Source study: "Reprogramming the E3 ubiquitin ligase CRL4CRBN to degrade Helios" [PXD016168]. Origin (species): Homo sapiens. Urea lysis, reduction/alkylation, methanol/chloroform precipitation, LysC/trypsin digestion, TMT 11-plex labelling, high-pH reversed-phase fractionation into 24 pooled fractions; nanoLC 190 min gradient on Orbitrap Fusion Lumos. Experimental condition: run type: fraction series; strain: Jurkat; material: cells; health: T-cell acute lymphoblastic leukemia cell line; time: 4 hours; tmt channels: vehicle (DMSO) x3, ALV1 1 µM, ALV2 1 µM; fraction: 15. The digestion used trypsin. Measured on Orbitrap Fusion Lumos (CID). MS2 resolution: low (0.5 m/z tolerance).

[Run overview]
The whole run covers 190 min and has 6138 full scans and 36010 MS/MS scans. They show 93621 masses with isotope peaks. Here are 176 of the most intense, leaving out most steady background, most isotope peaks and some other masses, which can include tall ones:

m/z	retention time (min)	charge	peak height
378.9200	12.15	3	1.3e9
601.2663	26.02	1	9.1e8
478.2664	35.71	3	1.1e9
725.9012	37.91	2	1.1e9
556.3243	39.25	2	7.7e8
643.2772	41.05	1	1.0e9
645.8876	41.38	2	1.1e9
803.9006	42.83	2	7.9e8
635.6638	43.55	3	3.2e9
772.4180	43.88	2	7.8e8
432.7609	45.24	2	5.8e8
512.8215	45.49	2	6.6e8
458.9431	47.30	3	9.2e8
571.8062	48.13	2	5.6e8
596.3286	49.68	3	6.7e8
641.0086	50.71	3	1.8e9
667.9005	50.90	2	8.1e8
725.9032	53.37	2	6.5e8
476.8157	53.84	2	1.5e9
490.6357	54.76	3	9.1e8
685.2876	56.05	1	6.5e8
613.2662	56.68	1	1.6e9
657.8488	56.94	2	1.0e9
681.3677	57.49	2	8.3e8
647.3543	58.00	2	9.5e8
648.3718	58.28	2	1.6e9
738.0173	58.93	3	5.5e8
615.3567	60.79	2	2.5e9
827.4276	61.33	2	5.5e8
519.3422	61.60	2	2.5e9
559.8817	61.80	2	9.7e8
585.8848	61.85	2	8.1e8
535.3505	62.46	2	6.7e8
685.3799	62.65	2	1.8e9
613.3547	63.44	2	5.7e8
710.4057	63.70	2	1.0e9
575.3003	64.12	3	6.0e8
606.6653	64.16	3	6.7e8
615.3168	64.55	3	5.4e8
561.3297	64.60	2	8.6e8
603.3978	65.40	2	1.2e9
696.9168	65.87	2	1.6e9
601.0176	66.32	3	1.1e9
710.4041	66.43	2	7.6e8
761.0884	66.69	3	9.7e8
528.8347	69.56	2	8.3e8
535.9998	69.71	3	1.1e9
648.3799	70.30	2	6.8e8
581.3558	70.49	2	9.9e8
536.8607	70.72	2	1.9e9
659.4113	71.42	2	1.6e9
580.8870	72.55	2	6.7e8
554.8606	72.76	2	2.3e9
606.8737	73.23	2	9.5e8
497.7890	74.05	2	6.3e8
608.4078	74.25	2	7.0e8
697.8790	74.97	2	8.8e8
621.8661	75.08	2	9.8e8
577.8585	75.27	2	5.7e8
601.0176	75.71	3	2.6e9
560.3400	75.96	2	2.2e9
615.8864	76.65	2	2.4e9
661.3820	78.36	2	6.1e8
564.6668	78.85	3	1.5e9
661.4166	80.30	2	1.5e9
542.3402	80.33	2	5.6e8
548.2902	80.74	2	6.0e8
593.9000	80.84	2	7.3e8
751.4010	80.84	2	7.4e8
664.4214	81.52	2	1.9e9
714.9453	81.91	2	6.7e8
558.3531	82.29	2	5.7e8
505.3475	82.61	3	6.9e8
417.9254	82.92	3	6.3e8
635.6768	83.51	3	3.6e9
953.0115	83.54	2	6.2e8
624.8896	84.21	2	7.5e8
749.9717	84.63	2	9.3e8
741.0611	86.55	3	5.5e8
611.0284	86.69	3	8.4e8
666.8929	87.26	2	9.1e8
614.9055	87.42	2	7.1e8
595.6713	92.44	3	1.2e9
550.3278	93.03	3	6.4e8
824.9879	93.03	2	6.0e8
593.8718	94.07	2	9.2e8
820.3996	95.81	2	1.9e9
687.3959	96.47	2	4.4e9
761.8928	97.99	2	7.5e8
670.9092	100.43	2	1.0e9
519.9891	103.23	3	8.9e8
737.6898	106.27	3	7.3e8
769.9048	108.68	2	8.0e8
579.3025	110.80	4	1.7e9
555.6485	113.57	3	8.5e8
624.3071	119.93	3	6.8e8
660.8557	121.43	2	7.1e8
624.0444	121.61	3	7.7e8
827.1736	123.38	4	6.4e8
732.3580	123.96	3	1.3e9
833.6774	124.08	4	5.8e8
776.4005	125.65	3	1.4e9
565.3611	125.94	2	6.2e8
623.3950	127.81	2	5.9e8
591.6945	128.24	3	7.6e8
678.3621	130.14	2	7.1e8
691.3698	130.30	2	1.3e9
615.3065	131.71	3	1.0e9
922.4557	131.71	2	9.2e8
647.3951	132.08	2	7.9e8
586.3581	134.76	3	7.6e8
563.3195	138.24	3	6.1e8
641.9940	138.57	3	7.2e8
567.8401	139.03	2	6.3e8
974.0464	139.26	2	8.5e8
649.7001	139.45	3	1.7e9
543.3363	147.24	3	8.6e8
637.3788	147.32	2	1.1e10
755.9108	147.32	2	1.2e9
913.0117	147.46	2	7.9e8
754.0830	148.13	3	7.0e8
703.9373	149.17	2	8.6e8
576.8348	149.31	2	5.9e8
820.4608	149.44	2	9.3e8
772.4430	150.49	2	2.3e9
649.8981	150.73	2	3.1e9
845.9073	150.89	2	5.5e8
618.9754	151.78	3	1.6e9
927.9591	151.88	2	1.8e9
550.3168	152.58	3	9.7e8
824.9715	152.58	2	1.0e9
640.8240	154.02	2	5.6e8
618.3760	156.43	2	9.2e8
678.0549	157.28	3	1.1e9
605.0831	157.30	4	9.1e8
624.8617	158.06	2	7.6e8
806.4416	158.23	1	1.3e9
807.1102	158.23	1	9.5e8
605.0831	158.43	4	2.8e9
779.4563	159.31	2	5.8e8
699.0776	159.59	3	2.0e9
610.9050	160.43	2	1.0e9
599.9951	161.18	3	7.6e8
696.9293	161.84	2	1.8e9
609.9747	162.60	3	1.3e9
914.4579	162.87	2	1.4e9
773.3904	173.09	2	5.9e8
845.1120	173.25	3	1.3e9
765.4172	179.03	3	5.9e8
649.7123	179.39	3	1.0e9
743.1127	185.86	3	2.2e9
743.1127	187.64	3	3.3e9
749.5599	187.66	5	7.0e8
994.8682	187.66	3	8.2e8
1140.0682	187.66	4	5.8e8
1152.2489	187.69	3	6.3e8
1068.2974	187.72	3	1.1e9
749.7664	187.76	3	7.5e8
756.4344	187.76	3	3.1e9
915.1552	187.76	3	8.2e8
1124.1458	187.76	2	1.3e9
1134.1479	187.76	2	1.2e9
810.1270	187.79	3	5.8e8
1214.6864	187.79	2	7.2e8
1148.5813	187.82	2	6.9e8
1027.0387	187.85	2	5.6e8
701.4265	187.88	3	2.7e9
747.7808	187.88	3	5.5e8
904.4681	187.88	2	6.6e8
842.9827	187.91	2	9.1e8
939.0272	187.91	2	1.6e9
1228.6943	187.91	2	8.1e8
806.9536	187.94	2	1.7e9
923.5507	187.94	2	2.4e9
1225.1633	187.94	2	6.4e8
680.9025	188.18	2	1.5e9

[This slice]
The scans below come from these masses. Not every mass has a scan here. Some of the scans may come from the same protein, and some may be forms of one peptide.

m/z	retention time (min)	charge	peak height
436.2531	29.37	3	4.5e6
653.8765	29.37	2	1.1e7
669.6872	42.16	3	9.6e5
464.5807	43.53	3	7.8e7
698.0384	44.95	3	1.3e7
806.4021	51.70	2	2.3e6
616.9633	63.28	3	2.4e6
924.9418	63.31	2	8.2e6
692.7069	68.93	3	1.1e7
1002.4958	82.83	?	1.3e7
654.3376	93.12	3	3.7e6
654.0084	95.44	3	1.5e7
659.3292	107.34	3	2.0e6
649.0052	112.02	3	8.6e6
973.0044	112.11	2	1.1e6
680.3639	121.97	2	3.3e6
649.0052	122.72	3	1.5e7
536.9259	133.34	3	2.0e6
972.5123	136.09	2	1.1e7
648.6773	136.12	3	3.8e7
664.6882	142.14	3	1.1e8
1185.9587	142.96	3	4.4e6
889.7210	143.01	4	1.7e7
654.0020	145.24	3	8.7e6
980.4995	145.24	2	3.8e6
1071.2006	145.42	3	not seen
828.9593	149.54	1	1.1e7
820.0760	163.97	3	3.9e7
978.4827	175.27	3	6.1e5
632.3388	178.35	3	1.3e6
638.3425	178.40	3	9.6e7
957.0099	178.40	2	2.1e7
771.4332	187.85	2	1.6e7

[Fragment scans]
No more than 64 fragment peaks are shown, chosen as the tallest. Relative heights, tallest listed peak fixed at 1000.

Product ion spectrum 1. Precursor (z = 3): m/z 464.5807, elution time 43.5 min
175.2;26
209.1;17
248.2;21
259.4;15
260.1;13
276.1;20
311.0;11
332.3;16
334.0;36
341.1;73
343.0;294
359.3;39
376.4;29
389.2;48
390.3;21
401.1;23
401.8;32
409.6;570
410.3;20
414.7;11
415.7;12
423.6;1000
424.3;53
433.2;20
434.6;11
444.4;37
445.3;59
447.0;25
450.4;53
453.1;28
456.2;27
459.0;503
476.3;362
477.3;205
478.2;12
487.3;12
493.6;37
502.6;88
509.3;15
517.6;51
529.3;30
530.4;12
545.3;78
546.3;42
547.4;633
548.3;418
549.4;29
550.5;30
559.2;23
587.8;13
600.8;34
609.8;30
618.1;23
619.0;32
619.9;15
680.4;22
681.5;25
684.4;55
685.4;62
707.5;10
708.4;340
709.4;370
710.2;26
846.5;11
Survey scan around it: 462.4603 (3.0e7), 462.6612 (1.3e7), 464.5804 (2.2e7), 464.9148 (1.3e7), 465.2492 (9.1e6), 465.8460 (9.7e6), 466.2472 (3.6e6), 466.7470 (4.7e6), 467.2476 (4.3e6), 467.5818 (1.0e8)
Peak labels:
175.2: y1
343.0: y6^2
359.3: b1
389.2: y3
423.6: b4^2
424.3: y7^2
476.3: y4
502.6: b6^2
529.3: y5-H2O
530.4: y5-H2O M+1
545.3: b2
547.4: y5
680.4: a3
684.4: y6
708.4: b3
Assignment: (+229.16)-EWYHASLTR, firm, 99%
Protein: 1-phosphatidylinositol 4,5-bisphosphate phosphodiesterase gamma-1 (PLCG1, P19174)

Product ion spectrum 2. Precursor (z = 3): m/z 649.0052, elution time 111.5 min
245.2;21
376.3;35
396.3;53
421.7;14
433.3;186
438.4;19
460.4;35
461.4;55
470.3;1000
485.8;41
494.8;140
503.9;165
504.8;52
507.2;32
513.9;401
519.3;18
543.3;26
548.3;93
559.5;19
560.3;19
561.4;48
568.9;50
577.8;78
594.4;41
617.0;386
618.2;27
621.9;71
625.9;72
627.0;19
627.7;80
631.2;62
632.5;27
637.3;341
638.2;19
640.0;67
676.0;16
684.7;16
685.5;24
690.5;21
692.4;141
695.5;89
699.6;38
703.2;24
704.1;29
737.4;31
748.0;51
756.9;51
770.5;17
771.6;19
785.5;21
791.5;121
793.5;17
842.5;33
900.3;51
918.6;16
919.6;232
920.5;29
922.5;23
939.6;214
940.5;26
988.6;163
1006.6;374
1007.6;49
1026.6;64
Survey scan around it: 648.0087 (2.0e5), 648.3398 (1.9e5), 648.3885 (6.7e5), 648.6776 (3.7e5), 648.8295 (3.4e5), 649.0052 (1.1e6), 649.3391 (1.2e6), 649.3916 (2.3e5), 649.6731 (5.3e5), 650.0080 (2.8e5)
Peak labels:
376.3: y1
433.3: y2
460.4: b6^2
470.3: y6^2
494.8: b7-H2O^2
503.9: b7^2
513.9: y7^2
548.3: y3
561.4: b3
577.8: y8^2
617.0: b9-H2O^2
625.9: b9^2
692.4: b4
695.5: y4
756.9: b11^2
791.5: b5
842.5: y5
919.6: b6
920.5: b6 M+1
922.5: y6-NH3
939.6: y6
940.5: y6 M+1
988.6: b7-H2O
1006.6: b7
1007.6: b7 M+1
1026.6: y7
Assignment: (+229.16)-M(+15.99)AIMVQSPM(+15.99)FDGK(+229.16), firm, 98%
Protein: Poly [ADP-ribose] polymerase 1 (PARP1, P09874)

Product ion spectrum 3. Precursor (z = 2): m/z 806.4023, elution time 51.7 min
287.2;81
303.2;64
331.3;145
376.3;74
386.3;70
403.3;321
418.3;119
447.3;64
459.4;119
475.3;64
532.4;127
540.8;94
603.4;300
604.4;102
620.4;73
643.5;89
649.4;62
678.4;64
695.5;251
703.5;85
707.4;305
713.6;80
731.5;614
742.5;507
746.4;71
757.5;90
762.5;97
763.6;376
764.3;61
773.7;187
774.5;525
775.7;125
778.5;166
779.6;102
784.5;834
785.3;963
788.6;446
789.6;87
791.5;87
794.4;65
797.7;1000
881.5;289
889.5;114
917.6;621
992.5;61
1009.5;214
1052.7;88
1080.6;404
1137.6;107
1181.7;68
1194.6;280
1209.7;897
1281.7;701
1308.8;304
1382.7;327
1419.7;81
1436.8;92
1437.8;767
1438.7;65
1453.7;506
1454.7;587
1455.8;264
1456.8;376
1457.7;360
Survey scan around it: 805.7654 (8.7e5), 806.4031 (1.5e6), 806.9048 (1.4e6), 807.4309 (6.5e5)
Peak labels:
287.2: y2-NH3
303.2: a1
331.3: b1
386.3: y3-NH3
403.3: y3
418.3: b2
447.3: a3
475.3: b3
532.4: y4
603.4: b4
604.4: b4 M+1
678.4: y5-NH3
695.5: y5
703.5: a5
731.5: b5
797.7: precursor-H2O^2
881.5: y6
889.5: a6
917.6: b6
992.5: y7-NH3
1009.5: y7
1080.6: b7
1137.6: y8
1181.7: a8
1194.6: y9
1209.7: b8
1281.7: y10
1308.8: b9
1419.7: b10-H2O
1437.8: b10
1438.7: b10 M+1
Assignment: (+229.16)-TSGQQWYEVER, firm, 99%
Protein: Copine-3 (CPNE3, O75131)

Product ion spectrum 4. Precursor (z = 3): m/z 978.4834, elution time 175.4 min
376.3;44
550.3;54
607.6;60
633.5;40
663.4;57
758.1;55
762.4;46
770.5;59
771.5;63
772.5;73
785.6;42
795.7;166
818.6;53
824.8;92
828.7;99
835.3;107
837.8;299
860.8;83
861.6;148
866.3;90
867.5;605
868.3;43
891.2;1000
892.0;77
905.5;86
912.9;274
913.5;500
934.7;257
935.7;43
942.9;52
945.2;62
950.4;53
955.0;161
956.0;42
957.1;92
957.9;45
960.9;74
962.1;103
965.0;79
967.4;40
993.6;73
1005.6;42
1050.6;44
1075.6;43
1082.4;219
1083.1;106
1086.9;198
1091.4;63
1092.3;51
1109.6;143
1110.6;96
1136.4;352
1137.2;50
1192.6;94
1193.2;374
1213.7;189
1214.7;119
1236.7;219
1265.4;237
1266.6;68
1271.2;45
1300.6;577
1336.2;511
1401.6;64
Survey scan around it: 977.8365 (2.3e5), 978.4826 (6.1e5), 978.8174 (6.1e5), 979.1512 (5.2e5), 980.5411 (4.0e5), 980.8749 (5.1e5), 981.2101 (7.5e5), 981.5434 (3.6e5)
Peak labels:
550.3: y6
633.5: y12^2
663.4: y7
762.4: y8
835.3: b12^2
860.8: y16^2
912.9: b13^2
993.6: b6
1050.6: b7
1086.9: b16^2
1109.6: y11
1110.6: y11 M+1
1136.4: b17^2
1192.6: b18^2
1213.7: b8
1214.7: b8 M+1
1300.6: b21^2
1336.2: b22^2
Assignment: (+229.16)-QFC(+57.02)QTVGYPC(+57.02)VVRPSYVLSGAAMN, firm, 99%
Protein: Multifunctional protein CAD (CAD, P27708)

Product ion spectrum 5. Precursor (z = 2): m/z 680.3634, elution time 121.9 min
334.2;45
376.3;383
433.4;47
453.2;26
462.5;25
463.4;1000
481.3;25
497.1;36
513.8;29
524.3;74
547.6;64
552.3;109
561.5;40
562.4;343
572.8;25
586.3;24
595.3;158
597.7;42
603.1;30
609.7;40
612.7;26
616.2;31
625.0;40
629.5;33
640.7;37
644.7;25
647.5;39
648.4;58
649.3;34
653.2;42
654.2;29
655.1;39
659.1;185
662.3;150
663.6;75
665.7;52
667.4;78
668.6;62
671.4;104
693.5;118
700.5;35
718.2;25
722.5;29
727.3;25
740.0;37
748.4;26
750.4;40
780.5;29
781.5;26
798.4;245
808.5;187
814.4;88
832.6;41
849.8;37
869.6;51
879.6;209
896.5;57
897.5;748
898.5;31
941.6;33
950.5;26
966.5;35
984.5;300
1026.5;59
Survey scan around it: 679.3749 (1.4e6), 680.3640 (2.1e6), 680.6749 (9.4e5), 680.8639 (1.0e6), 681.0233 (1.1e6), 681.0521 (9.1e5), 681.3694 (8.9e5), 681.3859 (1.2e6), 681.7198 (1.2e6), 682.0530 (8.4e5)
Peak labels:
334.2: b3
376.3: y1
453.2: a4
463.4: y2
481.3: b4
524.3: a5
552.3: b5
562.4: y3
595.3: y8^2
667.4: b6
671.4: precursor-H2O^2
693.5: y4
780.5: b7-H2O
798.4: b7
808.5: y5
879.6: y6
897.5: b8
898.5: b8 M+1
966.5: b9-H2O
984.5: b9
Assignment: GIYFADMVSK(+229.16), firm, 99%
Protein: Poly [ADP-ribose] polymerase 1 (PARP1, P09874)

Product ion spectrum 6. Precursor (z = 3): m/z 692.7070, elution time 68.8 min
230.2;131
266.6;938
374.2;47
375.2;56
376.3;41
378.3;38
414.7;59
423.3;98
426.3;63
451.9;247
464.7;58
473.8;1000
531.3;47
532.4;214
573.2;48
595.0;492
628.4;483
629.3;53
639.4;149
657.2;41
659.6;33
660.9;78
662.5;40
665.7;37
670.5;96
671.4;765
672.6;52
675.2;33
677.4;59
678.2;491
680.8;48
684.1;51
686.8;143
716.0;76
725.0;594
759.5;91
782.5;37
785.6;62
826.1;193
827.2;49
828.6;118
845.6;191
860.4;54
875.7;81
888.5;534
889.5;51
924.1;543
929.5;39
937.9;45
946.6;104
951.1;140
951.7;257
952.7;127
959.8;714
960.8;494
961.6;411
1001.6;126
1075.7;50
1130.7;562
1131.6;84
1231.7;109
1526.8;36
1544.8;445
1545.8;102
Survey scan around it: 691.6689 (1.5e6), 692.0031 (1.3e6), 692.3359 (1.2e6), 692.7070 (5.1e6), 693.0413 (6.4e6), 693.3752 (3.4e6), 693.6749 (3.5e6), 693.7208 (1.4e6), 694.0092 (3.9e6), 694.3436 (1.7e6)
Peak labels:
266.6: y2^2
423.3: y5^2
426.3: b2
473.8: y6^2
532.4: y2
595.0: y8^2
628.4: b4
629.3: b4 M+1
659.6: y9^2
686.8: precursor-H2O^3
725.0: y10^2
759.5: b5
782.5: y11^2
826.1: y12^2
828.6: y5-NH3
845.6: y5
875.7: y13^2
888.5: b6
889.5: b6 M+1
929.5: y6-NH3
946.6: y6
951.7: b13^2
1001.6: b7
1075.7: y7
1130.7: b8
1131.6: b8 M+1
1231.7: b9
1526.8: b12-H2O
1544.8: b12
1545.8: b12 M+1
Assignment: (+229.16)-PVSDMELETPTDK(+229.16)R, firm, 99%
Protein: Multifunctional protein CAD (CAD, P27708)

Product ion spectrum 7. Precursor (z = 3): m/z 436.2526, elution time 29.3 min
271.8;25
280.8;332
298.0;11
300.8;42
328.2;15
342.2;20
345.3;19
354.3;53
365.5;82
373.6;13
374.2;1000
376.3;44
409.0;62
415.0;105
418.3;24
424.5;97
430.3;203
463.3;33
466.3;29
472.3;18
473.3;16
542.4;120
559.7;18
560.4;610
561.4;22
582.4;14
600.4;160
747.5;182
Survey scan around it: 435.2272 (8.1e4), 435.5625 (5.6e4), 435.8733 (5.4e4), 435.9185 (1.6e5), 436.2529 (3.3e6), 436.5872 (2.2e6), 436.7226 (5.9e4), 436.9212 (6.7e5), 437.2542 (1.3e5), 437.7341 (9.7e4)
Peak labels:
280.8: y3^2
300.8: b3^2
354.3: y4^2
374.2: b4^2
376.3: y1
418.3: y5^2
430.3: precursor-H2O^3
463.3: y2
466.3: b6^2
472.3: b2
542.4: y3-H2O
560.4: y3
561.4: y3 M+1
600.4: b3
747.5: b4
Assignment: (+229.16)-LEQM(+15.99)PSK(+229.16), firm, 99%
Protein: Poly [ADP-ribose] polymerase 1 (PARP1, P09874)

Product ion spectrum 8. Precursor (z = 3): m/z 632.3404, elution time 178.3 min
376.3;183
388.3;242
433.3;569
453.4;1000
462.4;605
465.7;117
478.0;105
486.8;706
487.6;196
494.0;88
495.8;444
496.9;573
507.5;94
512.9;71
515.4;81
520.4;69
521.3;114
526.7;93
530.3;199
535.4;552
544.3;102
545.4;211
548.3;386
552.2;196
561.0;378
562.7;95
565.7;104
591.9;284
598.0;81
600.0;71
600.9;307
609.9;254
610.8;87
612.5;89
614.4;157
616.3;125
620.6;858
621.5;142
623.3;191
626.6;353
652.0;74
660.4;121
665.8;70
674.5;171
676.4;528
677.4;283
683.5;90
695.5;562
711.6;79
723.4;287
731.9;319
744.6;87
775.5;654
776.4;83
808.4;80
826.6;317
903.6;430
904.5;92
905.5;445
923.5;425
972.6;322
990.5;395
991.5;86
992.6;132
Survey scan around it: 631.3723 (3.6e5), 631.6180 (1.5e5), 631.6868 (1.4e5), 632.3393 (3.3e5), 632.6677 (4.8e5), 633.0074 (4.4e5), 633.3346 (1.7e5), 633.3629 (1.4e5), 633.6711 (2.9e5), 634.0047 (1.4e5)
Against scan 2, the neutral mass is about 49.99 Da lighter. The peaks in common include that scan's y1, y2, y3 and y4. Shifted by that mass, divided by the ion's charge: that scan's b9^2 to 600.9, b11^2 to 731.9.
Peak labels:
376.3: y1
433.3: y2
462.4: y6^2
478.0: b7-H2O^2
486.8: b7^2
496.9: y7^2
530.3: y3-H2O
535.4: b8^2
545.4: b3
548.3: y3
561.0: y8^2
591.9: b9-H2O^2
600.9: b9^2
626.6: precursor-H2O^3
674.5: b10^2
676.4: b4
695.5: y4
731.9: b11^2
775.5: b5
776.4: b5 M+1
808.4: y5-H2O
826.6: y5
903.6: b6
904.5: b6 M+1
923.5: y6
972.6: b7
992.6: y7
Assignment: (+229.16)-MAIMVQS(-18.01)PMFDGK(+229.16), fair, 80%
Protein: Poly [ADP-ribose] polymerase 1 (PARP1, P09874), if the peptide is right

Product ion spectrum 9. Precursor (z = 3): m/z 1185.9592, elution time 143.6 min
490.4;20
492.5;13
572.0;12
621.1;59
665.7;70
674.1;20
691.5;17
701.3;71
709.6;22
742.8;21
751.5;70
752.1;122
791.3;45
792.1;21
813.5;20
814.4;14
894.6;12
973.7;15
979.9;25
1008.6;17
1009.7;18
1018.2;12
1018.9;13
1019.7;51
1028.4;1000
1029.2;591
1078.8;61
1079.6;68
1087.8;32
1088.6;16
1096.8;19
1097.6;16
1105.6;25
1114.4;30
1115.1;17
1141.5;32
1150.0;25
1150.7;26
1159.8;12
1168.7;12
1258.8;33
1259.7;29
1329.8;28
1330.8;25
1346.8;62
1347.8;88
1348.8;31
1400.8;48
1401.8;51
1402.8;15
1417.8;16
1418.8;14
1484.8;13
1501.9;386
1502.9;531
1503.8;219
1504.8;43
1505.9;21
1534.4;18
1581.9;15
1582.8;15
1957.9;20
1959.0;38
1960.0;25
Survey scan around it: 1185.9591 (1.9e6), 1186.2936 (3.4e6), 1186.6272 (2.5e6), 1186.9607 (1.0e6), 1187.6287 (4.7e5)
Peak labels:
674.1: y12^2
709.6: y13^2
751.5: b13^2
813.5: b5
1008.6: y8
1028.4: y20^2
1078.8: y21^2
1258.8: b10
1259.7: b10 M+1
1346.8: y12
1417.8: y13
1418.8: y13 M+1
1501.9: b13
Assignment: (+229.16)-IFPPETSASVAATPPPSTASAPAAVNSSASADK(+229.16), good, 90%
Protein: Poly [ADP-ribose] polymerase 1 (PARP1, P09874)

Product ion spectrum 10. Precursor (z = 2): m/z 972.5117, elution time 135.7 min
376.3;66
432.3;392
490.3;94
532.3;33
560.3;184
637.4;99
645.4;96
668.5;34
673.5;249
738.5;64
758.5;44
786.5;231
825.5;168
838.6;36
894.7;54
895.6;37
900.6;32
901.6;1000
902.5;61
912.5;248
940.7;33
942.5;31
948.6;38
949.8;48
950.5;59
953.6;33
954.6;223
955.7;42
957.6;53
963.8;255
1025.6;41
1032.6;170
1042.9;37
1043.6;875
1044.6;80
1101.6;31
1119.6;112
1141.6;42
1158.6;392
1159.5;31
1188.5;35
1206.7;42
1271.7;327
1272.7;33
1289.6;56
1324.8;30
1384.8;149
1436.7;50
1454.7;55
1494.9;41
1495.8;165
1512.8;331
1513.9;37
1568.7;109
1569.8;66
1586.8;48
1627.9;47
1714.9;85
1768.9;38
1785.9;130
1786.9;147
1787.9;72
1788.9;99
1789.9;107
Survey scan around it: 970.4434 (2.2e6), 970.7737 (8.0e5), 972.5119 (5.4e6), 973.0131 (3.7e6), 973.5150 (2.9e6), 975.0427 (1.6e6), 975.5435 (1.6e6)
Peak labels:
376.3: y1
432.3: b2
490.3: y2
532.3: a3
560.3: b3
637.4: y3
645.4: a4
673.5: b4
738.5: y4
758.5: a5
786.5: b5
825.5: y5
894.7: y6-H2O
901.6: b6
902.5: b6 M+1
912.5: y6
963.8: precursor-H2O^2
1025.6: y7-H2O
1032.6: b7
1043.6: y7
1044.6: y7 M+1
1101.6: b8-H2O
1119.6: b8
1141.6: y8-NH3
1158.6: y8
1159.5: y8 M+1
1188.5: b9-H2O
1206.7: b9
1271.7: y9
1272.7: y9 M+1
1289.6: b10-H2O
1384.8: y10
1436.7: b11-H2O
1454.7: b11
1494.9: y11-H2O
1495.8: y11-NH3
1512.8: y11
1513.9: y11 M+1
1568.7: b12
1569.8: b12 M+1
1627.9: y12
Assignment: (+229.16)-SDQLLDMSSTFNK(+229.16), firm, 99%
Protein: Vesicle-associated membrane protein 5 (VAMP5, O95183)

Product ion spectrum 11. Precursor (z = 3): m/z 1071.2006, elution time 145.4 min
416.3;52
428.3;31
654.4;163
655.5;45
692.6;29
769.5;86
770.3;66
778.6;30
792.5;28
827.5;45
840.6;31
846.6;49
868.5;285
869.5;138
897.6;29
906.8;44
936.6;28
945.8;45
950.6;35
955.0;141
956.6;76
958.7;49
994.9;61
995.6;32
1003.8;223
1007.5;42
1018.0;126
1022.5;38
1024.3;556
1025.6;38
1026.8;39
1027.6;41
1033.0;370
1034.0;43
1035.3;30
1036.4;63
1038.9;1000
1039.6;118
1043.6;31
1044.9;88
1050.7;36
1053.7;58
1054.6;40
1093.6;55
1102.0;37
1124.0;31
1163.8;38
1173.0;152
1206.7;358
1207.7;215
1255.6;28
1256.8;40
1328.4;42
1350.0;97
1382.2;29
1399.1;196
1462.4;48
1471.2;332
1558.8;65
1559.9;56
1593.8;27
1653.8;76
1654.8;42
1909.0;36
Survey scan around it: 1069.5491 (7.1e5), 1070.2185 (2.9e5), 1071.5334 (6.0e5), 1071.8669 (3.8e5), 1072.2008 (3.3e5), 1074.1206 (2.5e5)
Peak labels:
416.3: b1
428.3: y3
654.4: y5
655.5: y5 M+1
769.5: b5
778.6: y14-H3PO4^2
827.5: y14^2
868.5: b6
869.5: b6 M+1
897.6: y16-H2O^2
936.6: y7
955.0: y17^2
1003.8: y18^2
1022.5: b18^2
1038.9: precursor-H3PO4^3
1093.6: b8
1173.0: y21^2 or y22-H3PO4^2
1206.7: b9
1207.7: b9 M+1
1328.4: b23^2
1350.0: y25^2 or y26-H3PO4^2
1399.1: y26^2
1471.2: b25^2
1558.8: b13
1559.9: b13 M+1
1653.8: y14
1654.8: y14 M+1
1909.0: y17
Assignment: (+229.16)-WPQGAVPQLPPSAPATSEMTTT(+79.97)PERPR, fair, 75%; or (+229.16)-WPQGAVPQLPPSAPATSEMTT(+79.97)TPERPR, speculative, 10%; or (+229.16)-WPQGAVPQLPPSAPATSEMT(+79.97)TTPERPR, speculative, 5%; or (+229.16)-WPQGAVPQLPPSAPATS(+79.97)EMTTTPERPR, speculative, 5%
Protein: Multifunctional protein CAD (CAD, P27708)

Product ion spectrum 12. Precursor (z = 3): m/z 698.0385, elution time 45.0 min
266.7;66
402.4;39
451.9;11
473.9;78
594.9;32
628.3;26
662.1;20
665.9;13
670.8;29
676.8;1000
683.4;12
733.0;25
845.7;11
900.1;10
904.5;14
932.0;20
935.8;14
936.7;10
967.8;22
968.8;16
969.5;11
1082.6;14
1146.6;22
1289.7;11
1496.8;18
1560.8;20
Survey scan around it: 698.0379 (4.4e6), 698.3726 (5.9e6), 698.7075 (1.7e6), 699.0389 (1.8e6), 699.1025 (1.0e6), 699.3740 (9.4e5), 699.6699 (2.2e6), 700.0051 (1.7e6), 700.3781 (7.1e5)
Compared with scan 6, the neutral mass is about 15.99 Da heavier. The peaks in common include scan 6's b4, y2^2, y6^2 and y8^2. Shifted by that mass, divided by the ion's charge: scan 6's b6 to 904.5, b8 to 1146.6, b12 to 1560.8, y10^2 to 733.0.
Peak labels:
266.7: y2^2
473.9: y6^2
594.9: y8^2
628.3: b4
733.0: y10^2
904.5: b6
1146.6: b8
1560.8: b12
Assignment: (+229.16)-PVSDM(+15.99)ELETPTDK(+229.16)R, good, 85%
Protein: Multifunctional protein CAD (CAD, P27708)

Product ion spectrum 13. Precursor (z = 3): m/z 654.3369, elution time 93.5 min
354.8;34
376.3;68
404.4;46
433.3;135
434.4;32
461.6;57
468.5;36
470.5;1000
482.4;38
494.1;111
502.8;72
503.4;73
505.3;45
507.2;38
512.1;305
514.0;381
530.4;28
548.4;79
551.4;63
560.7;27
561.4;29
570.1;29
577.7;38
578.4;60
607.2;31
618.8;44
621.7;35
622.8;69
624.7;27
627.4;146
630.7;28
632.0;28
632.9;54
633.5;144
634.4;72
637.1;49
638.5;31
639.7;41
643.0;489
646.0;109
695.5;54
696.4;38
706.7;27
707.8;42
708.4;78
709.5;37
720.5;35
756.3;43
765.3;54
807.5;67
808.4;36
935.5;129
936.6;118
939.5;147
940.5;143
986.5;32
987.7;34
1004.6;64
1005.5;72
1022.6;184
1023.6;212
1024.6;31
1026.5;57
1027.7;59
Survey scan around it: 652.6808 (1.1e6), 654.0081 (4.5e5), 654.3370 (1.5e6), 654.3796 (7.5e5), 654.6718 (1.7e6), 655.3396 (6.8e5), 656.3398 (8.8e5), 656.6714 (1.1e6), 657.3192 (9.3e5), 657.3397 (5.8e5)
Relative to scan 2, the neutral mass is about 16.00 Da heavier. Shared peaks include that scan's y1, y2, y3, y4, y6, y6^2, y7 and y7^2. Shifted by that mass, divided by the ion's charge: that scan's b4 to 708.4, b5 to 807.5, b6 to 935.5, b7 to 1022.6, b7^2 to 512.1.
Peak labels:
376.3: y1
433.3: y2
434.4: y2 M+1
470.5: y6^2
512.1: b7^2
514.0: y7^2
548.4: y3
627.4: y9^2
695.5: y4
708.4: b4
709.5: b4 M+1
807.5: b5
808.4: b5 M+1
935.5: b6
939.5: y6
1004.6: b7-H2O
1022.6: b7
1026.5: y7
Assignment: (+229.16)-MAIM(+31.99)VQSPM(+15.99)FDGK(+229.16), fair, 65%; or (+229.16)-M(+31.99)AIMVQSPM(+15.99)FDGK(+229.16), speculative, 25%
Protein: Poly [ADP-ribose] polymerase 1 (PARP1, P09874)

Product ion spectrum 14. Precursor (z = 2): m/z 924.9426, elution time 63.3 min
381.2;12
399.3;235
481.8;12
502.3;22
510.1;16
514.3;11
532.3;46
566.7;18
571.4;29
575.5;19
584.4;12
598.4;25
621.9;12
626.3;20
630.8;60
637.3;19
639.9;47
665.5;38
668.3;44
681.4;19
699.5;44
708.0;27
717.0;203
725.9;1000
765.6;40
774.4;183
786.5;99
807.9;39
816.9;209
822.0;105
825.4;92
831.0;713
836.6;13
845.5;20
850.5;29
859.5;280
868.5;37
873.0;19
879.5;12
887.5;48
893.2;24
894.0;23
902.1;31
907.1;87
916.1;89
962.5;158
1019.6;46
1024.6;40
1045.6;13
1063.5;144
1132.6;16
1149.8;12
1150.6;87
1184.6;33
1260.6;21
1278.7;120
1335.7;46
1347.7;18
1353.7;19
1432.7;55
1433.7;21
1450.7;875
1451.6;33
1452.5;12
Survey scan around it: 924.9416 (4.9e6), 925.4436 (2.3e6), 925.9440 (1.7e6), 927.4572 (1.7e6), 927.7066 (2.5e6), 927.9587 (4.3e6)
Peak labels:
399.3: y4
502.3: b3
514.3: y5
532.3: b7^2
571.4: y6
639.9: b9^2
665.5: b4
668.3: b10^2
681.4: y7-H2O
699.5: y7
717.0: b11-H2O^2
725.9: b11^2
774.4: b12^2
786.5: y8
822.0: b13-H2O^2
825.4: b5
831.0: b13^2
859.5: b14^2
887.5: y9
916.1: precursor-H2O^2
962.5: b6
1024.6: y10
1063.5: b7
1132.6: b8-H2O
1150.6: b8
1184.6: y11
1260.6: b9-H2O
1278.7: b9
1335.7: b10
1432.7: b11-H2O
1450.7: b11
1451.6: b11 M+1
Assignment: (+229.16)-SANYC(+57.02)HTSQGDPIGL, firm, 99%
Protein: Poly [ADP-ribose] polymerase 1 (PARP1, P09874)

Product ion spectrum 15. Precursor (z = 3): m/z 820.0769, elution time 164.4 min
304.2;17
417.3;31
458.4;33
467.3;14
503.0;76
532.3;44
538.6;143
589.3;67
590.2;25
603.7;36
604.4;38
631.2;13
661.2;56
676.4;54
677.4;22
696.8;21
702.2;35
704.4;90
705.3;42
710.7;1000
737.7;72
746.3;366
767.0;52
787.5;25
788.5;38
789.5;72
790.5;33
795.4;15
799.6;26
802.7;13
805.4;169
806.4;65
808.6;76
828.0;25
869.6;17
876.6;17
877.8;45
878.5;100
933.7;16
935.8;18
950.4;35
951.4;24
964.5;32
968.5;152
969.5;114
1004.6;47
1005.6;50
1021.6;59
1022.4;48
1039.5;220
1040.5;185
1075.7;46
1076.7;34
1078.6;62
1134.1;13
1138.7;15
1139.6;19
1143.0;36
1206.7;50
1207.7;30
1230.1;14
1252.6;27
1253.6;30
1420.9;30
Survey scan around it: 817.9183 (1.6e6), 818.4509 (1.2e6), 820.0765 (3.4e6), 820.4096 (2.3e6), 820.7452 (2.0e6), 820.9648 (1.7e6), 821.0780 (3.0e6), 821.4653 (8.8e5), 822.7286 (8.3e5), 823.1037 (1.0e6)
Peak labels:
304.2: y2
417.3: y3
532.3: y4
538.6: b9^2
589.3: y5
590.2: y5 M+1
676.4: b4
677.4: b4 M+1
704.4: y6
705.3: y6 M+1
710.7: b12^2
746.3: b13^2
787.5: y7-H2O
788.5: y7-NH3
789.5: b5
790.5: b5 M+1
805.4: y7
806.4: y7 M+1
876.6: b6
968.5: y8
969.5: y8 M+1
1004.6: b8
1039.5: y9
1040.5: y9 M+1
1075.7: b9
1076.7: b9 M+1
1138.7: y10
1206.7: b10
1207.7: b10 M+1
1252.6: y11
Assignment: (+229.16)-PSYVLSGAAMNVAYTDGDLER, firm, 99%
Protein: Multifunctional protein CAD (CAD, P27708)

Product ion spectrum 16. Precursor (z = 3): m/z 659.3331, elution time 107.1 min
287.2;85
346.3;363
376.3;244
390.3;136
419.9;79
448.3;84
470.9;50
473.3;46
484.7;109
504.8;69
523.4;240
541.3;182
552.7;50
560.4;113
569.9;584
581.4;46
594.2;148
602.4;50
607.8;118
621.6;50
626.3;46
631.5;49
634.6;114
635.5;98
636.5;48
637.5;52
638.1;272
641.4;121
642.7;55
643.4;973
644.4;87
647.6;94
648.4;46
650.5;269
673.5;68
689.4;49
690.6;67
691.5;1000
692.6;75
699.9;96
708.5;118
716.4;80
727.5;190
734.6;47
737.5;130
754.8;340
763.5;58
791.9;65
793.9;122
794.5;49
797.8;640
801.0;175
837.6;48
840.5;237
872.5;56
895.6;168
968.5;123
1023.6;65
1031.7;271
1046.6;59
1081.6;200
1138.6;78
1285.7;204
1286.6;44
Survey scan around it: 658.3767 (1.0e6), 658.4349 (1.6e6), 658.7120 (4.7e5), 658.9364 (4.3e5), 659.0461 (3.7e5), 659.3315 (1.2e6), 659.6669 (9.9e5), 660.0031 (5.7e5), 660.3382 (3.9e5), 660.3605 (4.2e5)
Peak labels:
346.3: y4^2
376.3: y1
390.3: b1
419.9: y5^2
448.3: y6^2
484.7: b6^2
504.8: y7^2
523.4: y2
541.3: b7^2
569.9: b8^2
634.6: b9-H2O^2 or y9^2
643.4: b9^2
673.5: y4-H2O
691.5: y4
692.6: y4 M+1
708.5: b4
727.5: b11^2
791.9: b12-H2O^2
793.9: y12^2
801.0: b12^2
895.6: y6
968.5: b6
1081.6: b7
1138.6: b8
1285.7: b9
1286.6: b9 M+1
Assignment: (+229.16)-C(+57.02)ASC(+57.02)PYLGM(+15.99)PAFK(+229.16), firm, 99%
Protein: Anamorsin (CIAPIN1, Q6FI81)

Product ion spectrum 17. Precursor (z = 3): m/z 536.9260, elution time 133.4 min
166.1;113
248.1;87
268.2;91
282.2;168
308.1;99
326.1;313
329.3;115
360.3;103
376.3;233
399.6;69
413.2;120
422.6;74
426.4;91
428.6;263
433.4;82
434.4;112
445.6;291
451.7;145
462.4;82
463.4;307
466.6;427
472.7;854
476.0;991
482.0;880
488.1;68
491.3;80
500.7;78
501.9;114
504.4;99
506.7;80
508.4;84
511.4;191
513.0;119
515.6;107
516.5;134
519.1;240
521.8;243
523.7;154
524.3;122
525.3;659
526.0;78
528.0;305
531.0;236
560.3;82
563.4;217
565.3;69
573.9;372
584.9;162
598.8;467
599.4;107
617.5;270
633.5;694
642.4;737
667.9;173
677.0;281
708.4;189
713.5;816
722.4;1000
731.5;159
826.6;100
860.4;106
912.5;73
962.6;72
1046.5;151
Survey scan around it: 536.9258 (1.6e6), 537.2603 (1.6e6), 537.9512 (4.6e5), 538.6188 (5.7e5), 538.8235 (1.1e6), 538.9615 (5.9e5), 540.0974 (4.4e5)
Peak labels:
166.1: y1
282.2: b3^2
308.1: y2-H2O
326.1: y2
329.3: b1
399.6: b7^3
413.2: y3
426.4: b2
482.0: b9^3
516.5: b6-H2O^2
523.7: y7^2
525.3: b6^2
531.0: precursor-H2O^3
560.3: y4
563.4: b3
598.8: b7^2
633.5: b8-H2O^2
642.4: b8^2
713.5: b9-H2O^2
722.4: b9^2
731.5: b4-H2O
860.4: y6
912.5: b5
1046.5: y7
Assignment: (+229.16)-VPHWYHFSC(+57.02)F, firm, 99%
Protein: Poly [ADP-ribose] polymerase 1 (PARP1, P09874)

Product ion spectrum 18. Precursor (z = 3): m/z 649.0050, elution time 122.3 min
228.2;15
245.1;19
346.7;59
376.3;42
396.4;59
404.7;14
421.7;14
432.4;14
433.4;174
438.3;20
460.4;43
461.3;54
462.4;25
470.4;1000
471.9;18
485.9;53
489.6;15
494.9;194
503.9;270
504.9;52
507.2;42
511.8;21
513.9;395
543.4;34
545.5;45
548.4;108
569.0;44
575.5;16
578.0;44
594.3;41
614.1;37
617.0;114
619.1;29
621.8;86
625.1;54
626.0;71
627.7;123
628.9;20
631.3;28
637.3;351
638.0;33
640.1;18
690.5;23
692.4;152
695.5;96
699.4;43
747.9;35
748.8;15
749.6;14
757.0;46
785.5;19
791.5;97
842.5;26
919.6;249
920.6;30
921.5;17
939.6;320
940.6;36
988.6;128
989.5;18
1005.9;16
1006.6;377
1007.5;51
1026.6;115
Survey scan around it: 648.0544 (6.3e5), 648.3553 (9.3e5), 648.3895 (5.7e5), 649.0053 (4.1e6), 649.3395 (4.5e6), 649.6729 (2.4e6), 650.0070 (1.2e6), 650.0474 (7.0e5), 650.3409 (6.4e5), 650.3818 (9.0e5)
The same precursor as scan 2, but 11 min later. A modification may sit on another residue here, which would move the fragments between the two sites. The peaks in common include that scan's y3, y4, y5, y6, y6^2, y7, y7^2 and y8^2.
Peak labels:
376.3: y1
432.4: b2
433.4: y2
460.4: b6^2
461.3: y6-H2O^2
470.4: y6^2
494.9: b7-H2O^2
503.9: b7^2
513.9: y7^2
543.4: b8-H2O^2
545.5: b3
548.4: y3
578.0: y8^2
617.0: b9-H2O^2
626.0: b9^2
627.7: y9^2
690.5: b10-H2O^2
692.4: b4
695.5: y4
699.4: b10^2
747.9: b11-H2O^2
757.0: b11^2
791.5: b5
842.5: y5
919.6: b6
920.6: b6 M+1
939.6: y6
940.6: y6 M+1
988.6: b7-H2O
1006.6: b7
1007.5: b7 M+1
1026.6: y7
Assignment: (+229.16)-MAIM(+15.99)VQSPM(+15.99)FDGK(+229.16), fair, 80%; or (+229.16)-M(+15.99)AIMVQSPM(+15.99)FDGK(+229.16), speculative, 15%
Protein: Poly [ADP-ribose] polymerase 1 (PARP1, P09874)

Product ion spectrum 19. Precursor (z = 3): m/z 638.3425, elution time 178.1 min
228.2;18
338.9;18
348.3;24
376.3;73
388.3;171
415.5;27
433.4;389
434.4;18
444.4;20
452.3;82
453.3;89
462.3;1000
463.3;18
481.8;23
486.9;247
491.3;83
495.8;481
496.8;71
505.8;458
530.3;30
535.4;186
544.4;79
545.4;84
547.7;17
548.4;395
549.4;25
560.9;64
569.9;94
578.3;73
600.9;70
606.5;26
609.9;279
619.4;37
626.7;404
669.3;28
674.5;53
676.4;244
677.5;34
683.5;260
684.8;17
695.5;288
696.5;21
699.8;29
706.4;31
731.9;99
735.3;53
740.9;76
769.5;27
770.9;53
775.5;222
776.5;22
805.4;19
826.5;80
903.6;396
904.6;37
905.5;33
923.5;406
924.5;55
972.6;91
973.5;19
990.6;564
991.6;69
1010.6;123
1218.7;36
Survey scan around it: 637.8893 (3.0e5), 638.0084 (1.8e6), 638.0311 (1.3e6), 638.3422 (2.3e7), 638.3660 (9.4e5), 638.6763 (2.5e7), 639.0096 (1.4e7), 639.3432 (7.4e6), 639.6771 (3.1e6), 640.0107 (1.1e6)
Against scan 2, this peptide measures about 31.99 Da lighter. Recurring here: that scan's y1, y2, y3 and y4. Shifted by that mass, divided by the ion's charge: scan 2's b9^2 to 609.9, b11^2 to 740.9.
Peak labels:
348.3: y4^2
376.3: y1
388.3: b5^2
433.4: y2
434.4: y2 M+1
452.3: b6^2
453.3: y6-H2O^2
462.3: y6^2
486.9: b7-H2O^2
495.8: b7^2
505.8: y7^2
530.3: y3-H2O
535.4: b8-H2O^2
544.4: b8^2
545.4: b3
548.4: y3
549.4: y3 M+1
560.9: y8-H2O^2
569.9: y8^2
600.9: b9-H2O^2
609.9: b9^2
619.4: y9^2
674.5: b10-H2O^2
676.4: b4
683.5: b10^2
695.5: y4
696.5: y4 M+1
731.9: b11-H2O^2
740.9: b11^2
769.5: b12^2
775.5: b5
776.5: b5 M+1
826.5: y5
903.6: b6
904.6: b6 M+1
923.5: y6
924.5: y6 M+1
972.6: b7-H2O
990.6: b7
991.6: b7 M+1
1010.6: y7
1218.7: b9
Assignment: (+229.16)-MAIMVQSPMFDGK(+229.16), firm, 99%
Protein: Poly [ADP-ribose] polymerase 1 (PARP1, P09874)

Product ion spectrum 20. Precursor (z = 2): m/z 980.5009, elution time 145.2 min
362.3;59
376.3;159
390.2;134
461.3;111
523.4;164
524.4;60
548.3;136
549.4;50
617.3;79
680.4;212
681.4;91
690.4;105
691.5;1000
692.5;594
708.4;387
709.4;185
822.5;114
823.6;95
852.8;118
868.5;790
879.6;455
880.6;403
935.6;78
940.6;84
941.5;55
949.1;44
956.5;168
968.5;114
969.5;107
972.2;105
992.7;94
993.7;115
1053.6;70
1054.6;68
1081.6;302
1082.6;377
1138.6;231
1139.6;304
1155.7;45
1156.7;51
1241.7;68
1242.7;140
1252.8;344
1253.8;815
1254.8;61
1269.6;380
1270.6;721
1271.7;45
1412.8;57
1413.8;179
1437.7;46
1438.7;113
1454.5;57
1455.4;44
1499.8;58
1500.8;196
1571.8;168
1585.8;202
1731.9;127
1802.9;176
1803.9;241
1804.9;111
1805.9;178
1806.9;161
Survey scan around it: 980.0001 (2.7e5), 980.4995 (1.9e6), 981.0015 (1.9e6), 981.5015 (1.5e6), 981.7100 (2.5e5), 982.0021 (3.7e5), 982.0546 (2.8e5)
Compared with scan 16, the neutral mass is about 15.99 Da lighter. The peaks in common include scan 16's b1, b4, b6, b7, b8, y1, y2 and y4. Shifted by that mass: scan 16's b9 to 1269.6, y6 to 879.6.
Peak labels:
362.3: a1
376.3: y1
390.2: b1
461.3: b2
523.4: y2
524.4: y2 M+1
548.3: b3
549.4: b3 M+1
680.4: a4
690.4: b4-H2O
691.5: y4
692.5: y4 M+1
708.4: b4
709.4: b4 M+1
822.5: y5
879.6: y6
968.5: b6
992.7: y7
1053.6: a7
1081.6: b7
1138.6: b8
1155.7: y8
1241.7: a9
1252.8: y9
1269.6: b9
1412.8: y10
1437.7: b11
1499.8: y11
Assignment: (+229.16)-C(+57.02)ASC(+57.02)PYLGMPAFK(+229.16), firm, 99%
Protein: Anamorsin (CIAPIN1, Q6FI81)

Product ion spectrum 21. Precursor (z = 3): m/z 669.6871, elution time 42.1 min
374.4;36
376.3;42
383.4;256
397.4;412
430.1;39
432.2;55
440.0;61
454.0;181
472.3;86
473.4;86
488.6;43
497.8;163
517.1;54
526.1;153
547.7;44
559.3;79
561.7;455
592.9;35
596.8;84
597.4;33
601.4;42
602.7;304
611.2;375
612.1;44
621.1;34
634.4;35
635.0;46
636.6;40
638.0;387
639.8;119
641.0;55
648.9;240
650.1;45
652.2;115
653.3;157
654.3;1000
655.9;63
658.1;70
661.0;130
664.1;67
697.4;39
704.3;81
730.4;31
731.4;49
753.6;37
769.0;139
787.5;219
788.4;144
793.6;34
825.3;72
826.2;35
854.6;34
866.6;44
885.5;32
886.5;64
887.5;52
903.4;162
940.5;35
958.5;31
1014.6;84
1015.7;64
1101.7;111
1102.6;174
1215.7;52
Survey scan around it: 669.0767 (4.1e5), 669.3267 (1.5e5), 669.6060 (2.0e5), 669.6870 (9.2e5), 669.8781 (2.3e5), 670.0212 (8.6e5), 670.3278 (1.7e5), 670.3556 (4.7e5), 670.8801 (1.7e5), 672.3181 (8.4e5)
Peak labels:
397.4: b6^2
454.0: b7^2
472.3: y4
497.8: b8^2
526.1: b9^2
559.3: b4
561.7: b10^2
601.4: y5
602.7: b16^3
611.2: b11^2
639.8: b12^2
704.3: b13^2
730.4: y6
753.6: y15^2
787.5: y7
788.4: y7 M+1
793.6: b6
886.5: y8
903.4: b16^2
1014.6: y10
1015.7: y10 M+1
1101.7: y11
Assignment: (+229.16)-SQGGPHLSGAVGEEIRPS, firm, 99%
Protein: GRB2-related adapter protein 2 (GRAP2, O75791)

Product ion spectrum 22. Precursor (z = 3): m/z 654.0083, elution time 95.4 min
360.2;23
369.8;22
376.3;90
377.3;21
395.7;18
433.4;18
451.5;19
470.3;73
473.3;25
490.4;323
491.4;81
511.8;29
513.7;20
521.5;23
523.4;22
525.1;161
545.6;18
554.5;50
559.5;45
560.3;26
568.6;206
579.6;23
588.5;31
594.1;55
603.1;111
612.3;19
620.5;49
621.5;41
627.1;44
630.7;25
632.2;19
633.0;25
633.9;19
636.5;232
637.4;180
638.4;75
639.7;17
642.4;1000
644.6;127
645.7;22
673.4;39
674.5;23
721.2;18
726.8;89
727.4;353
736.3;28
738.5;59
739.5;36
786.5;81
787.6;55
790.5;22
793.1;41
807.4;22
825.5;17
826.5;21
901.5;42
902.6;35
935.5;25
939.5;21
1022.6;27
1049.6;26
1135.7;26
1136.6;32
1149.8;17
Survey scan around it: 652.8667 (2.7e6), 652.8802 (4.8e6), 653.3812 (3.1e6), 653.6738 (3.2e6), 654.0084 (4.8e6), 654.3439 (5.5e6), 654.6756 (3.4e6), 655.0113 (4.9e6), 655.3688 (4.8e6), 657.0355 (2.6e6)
Compared with scan 10, the neutral mass is about 15.99 Da heavier. The peaks in common include that scan's b4, b5, b6, y1, y2, y3, y4 and y5. Moved by the same mass: scan 10's b8 to 1135.7.
Peak labels:
376.3: y1
377.3: y1 M+1
473.3: y2-NH3
490.4: y2
491.4: y2 M+1
525.1: b7^2
568.6: b8^2
603.1: b9-H2O^2
637.4: y3
638.4: y3 M+1
644.6: y9^2
673.4: b4
726.8: b11-H2O^2
738.5: y4
739.5: y4 M+1
786.5: b5
793.1: b12^2
825.5: y5
901.5: b6
1135.7: b8
Assignment: (+229.16)-SDQLLDM(+15.99)SSTFNK(+229.16), firm, 99%
Protein: Vesicle-associated membrane protein 5 (VAMP5, O95183)

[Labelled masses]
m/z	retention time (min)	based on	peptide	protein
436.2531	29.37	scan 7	(+229.16)-LEQM(+15.99)PSK(+229.16)	PARP1
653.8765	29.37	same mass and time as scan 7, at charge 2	(+229.16)-LEQM(+15.99)PSK(+229.16)	PARP1
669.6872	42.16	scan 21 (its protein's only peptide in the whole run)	(+229.16)-SQGGPHLSGAVGEEIRPS	GRAP2 (rests on one peptide)
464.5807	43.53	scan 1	(+229.16)-EWYHASLTR	PLCG1
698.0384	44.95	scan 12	(+229.16)-PVSDM(+15.99)ELETPTDK(+229.16)R	CAD
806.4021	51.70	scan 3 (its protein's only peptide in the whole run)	(+229.16)-TSGQQWYEVER	CPNE3 (rests on one peptide)
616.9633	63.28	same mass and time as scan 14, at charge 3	(+229.16)-SANYC(+57.02)HTSQGDPIGL	PARP1
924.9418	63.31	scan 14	(+229.16)-SANYC(+57.02)HTSQGDPIGL	PARP1
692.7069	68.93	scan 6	(+229.16)-PVSDMELETPTDK(+229.16)R	CAD
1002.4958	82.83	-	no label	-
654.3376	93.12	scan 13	(+229.16)-MAIM(+31.99)VQSPM(+15.99)FDGK(+229.16) (site uncertain)	PARP1
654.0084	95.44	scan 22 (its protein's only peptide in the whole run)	(+229.16)-SDQLLDM(+15.99)SSTFNK(+229.16)	VAMP5 (rests on one peptide)
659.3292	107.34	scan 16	(+229.16)-C(+57.02)ASC(+57.02)PYLGM(+15.99)PAFK(+229.16)	CIAPIN1
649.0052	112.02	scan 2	(+229.16)-M(+15.99)AIMVQSPM(+15.99)FDGK(+229.16)	PARP1
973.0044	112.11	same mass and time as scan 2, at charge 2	(+229.16)-M(+15.99)AIMVQSPM(+15.99)FDGK(+229.16)	PARP1
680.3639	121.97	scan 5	GIYFADMVSK(+229.16)	PARP1
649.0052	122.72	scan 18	(+229.16)-MAIM(+15.99)VQSPM(+15.99)FDGK(+229.16) (site uncertain)	PARP1
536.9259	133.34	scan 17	(+229.16)-VPHWYHFSC(+57.02)F	PARP1
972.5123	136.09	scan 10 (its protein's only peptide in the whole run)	(+229.16)-SDQLLDMSSTFNK(+229.16)	VAMP5 (rests on one peptide)
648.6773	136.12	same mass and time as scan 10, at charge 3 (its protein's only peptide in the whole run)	(+229.16)-SDQLLDMSSTFNK(+229.16)	VAMP5 (rests on one peptide)
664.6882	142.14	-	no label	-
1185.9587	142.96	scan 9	(+229.16)-IFPPETSASVAATPPPSTASAPAAVNSSASADK(+229.16)	PARP1
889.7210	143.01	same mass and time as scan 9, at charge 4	(+229.16)-IFPPETSASVAATPPPSTASAPAAVNSSASADK(+229.16)	PARP1
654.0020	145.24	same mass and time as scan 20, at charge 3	(+229.16)-C(+57.02)ASC(+57.02)PYLGMPAFK(+229.16)	CIAPIN1
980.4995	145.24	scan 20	(+229.16)-C(+57.02)ASC(+57.02)PYLGMPAFK(+229.16)	CIAPIN1
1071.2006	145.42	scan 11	(+229.16)-WPQGAVPQLPPSAPATSEMTTT(+79.97)PERPR (site uncertain)	CAD
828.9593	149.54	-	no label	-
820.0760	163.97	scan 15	(+229.16)-PSYVLSGAAMNVAYTDGDLER	CAD
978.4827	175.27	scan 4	(+229.16)-QFC(+57.02)QTVGYPC(+57.02)VVRPSYVLSGAAMN	CAD
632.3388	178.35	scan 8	(+229.16)-MAIMVQS(-18.01)PMFDGK(+229.16) (uncertain)	PARP1, if the peptide is right
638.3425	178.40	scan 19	(+229.16)-MAIMVQSPMFDGK(+229.16)	PARP1
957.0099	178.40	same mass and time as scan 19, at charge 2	(+229.16)-MAIMVQSPMFDGK(+229.16)	PARP1
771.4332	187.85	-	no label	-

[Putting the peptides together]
- Scans 2, 5, 7, 9, 13, 14, 17, 18 and 19: 6 peptides of Poly [ADP-ribose] polymerase 1 (PARP1, P09874). These scans cover residues 35-57, 356-388, 601-607 and 894-918 of its 1014 residues. Scan 8 may belong here too.
- Scans 4, 6, 11, 12 and 15: 4 peptides of Multifunctional protein CAD (CAD, P27708). These scans cover residues 796-809, 1076-1109 and 1812-1838 of its 2225 residues.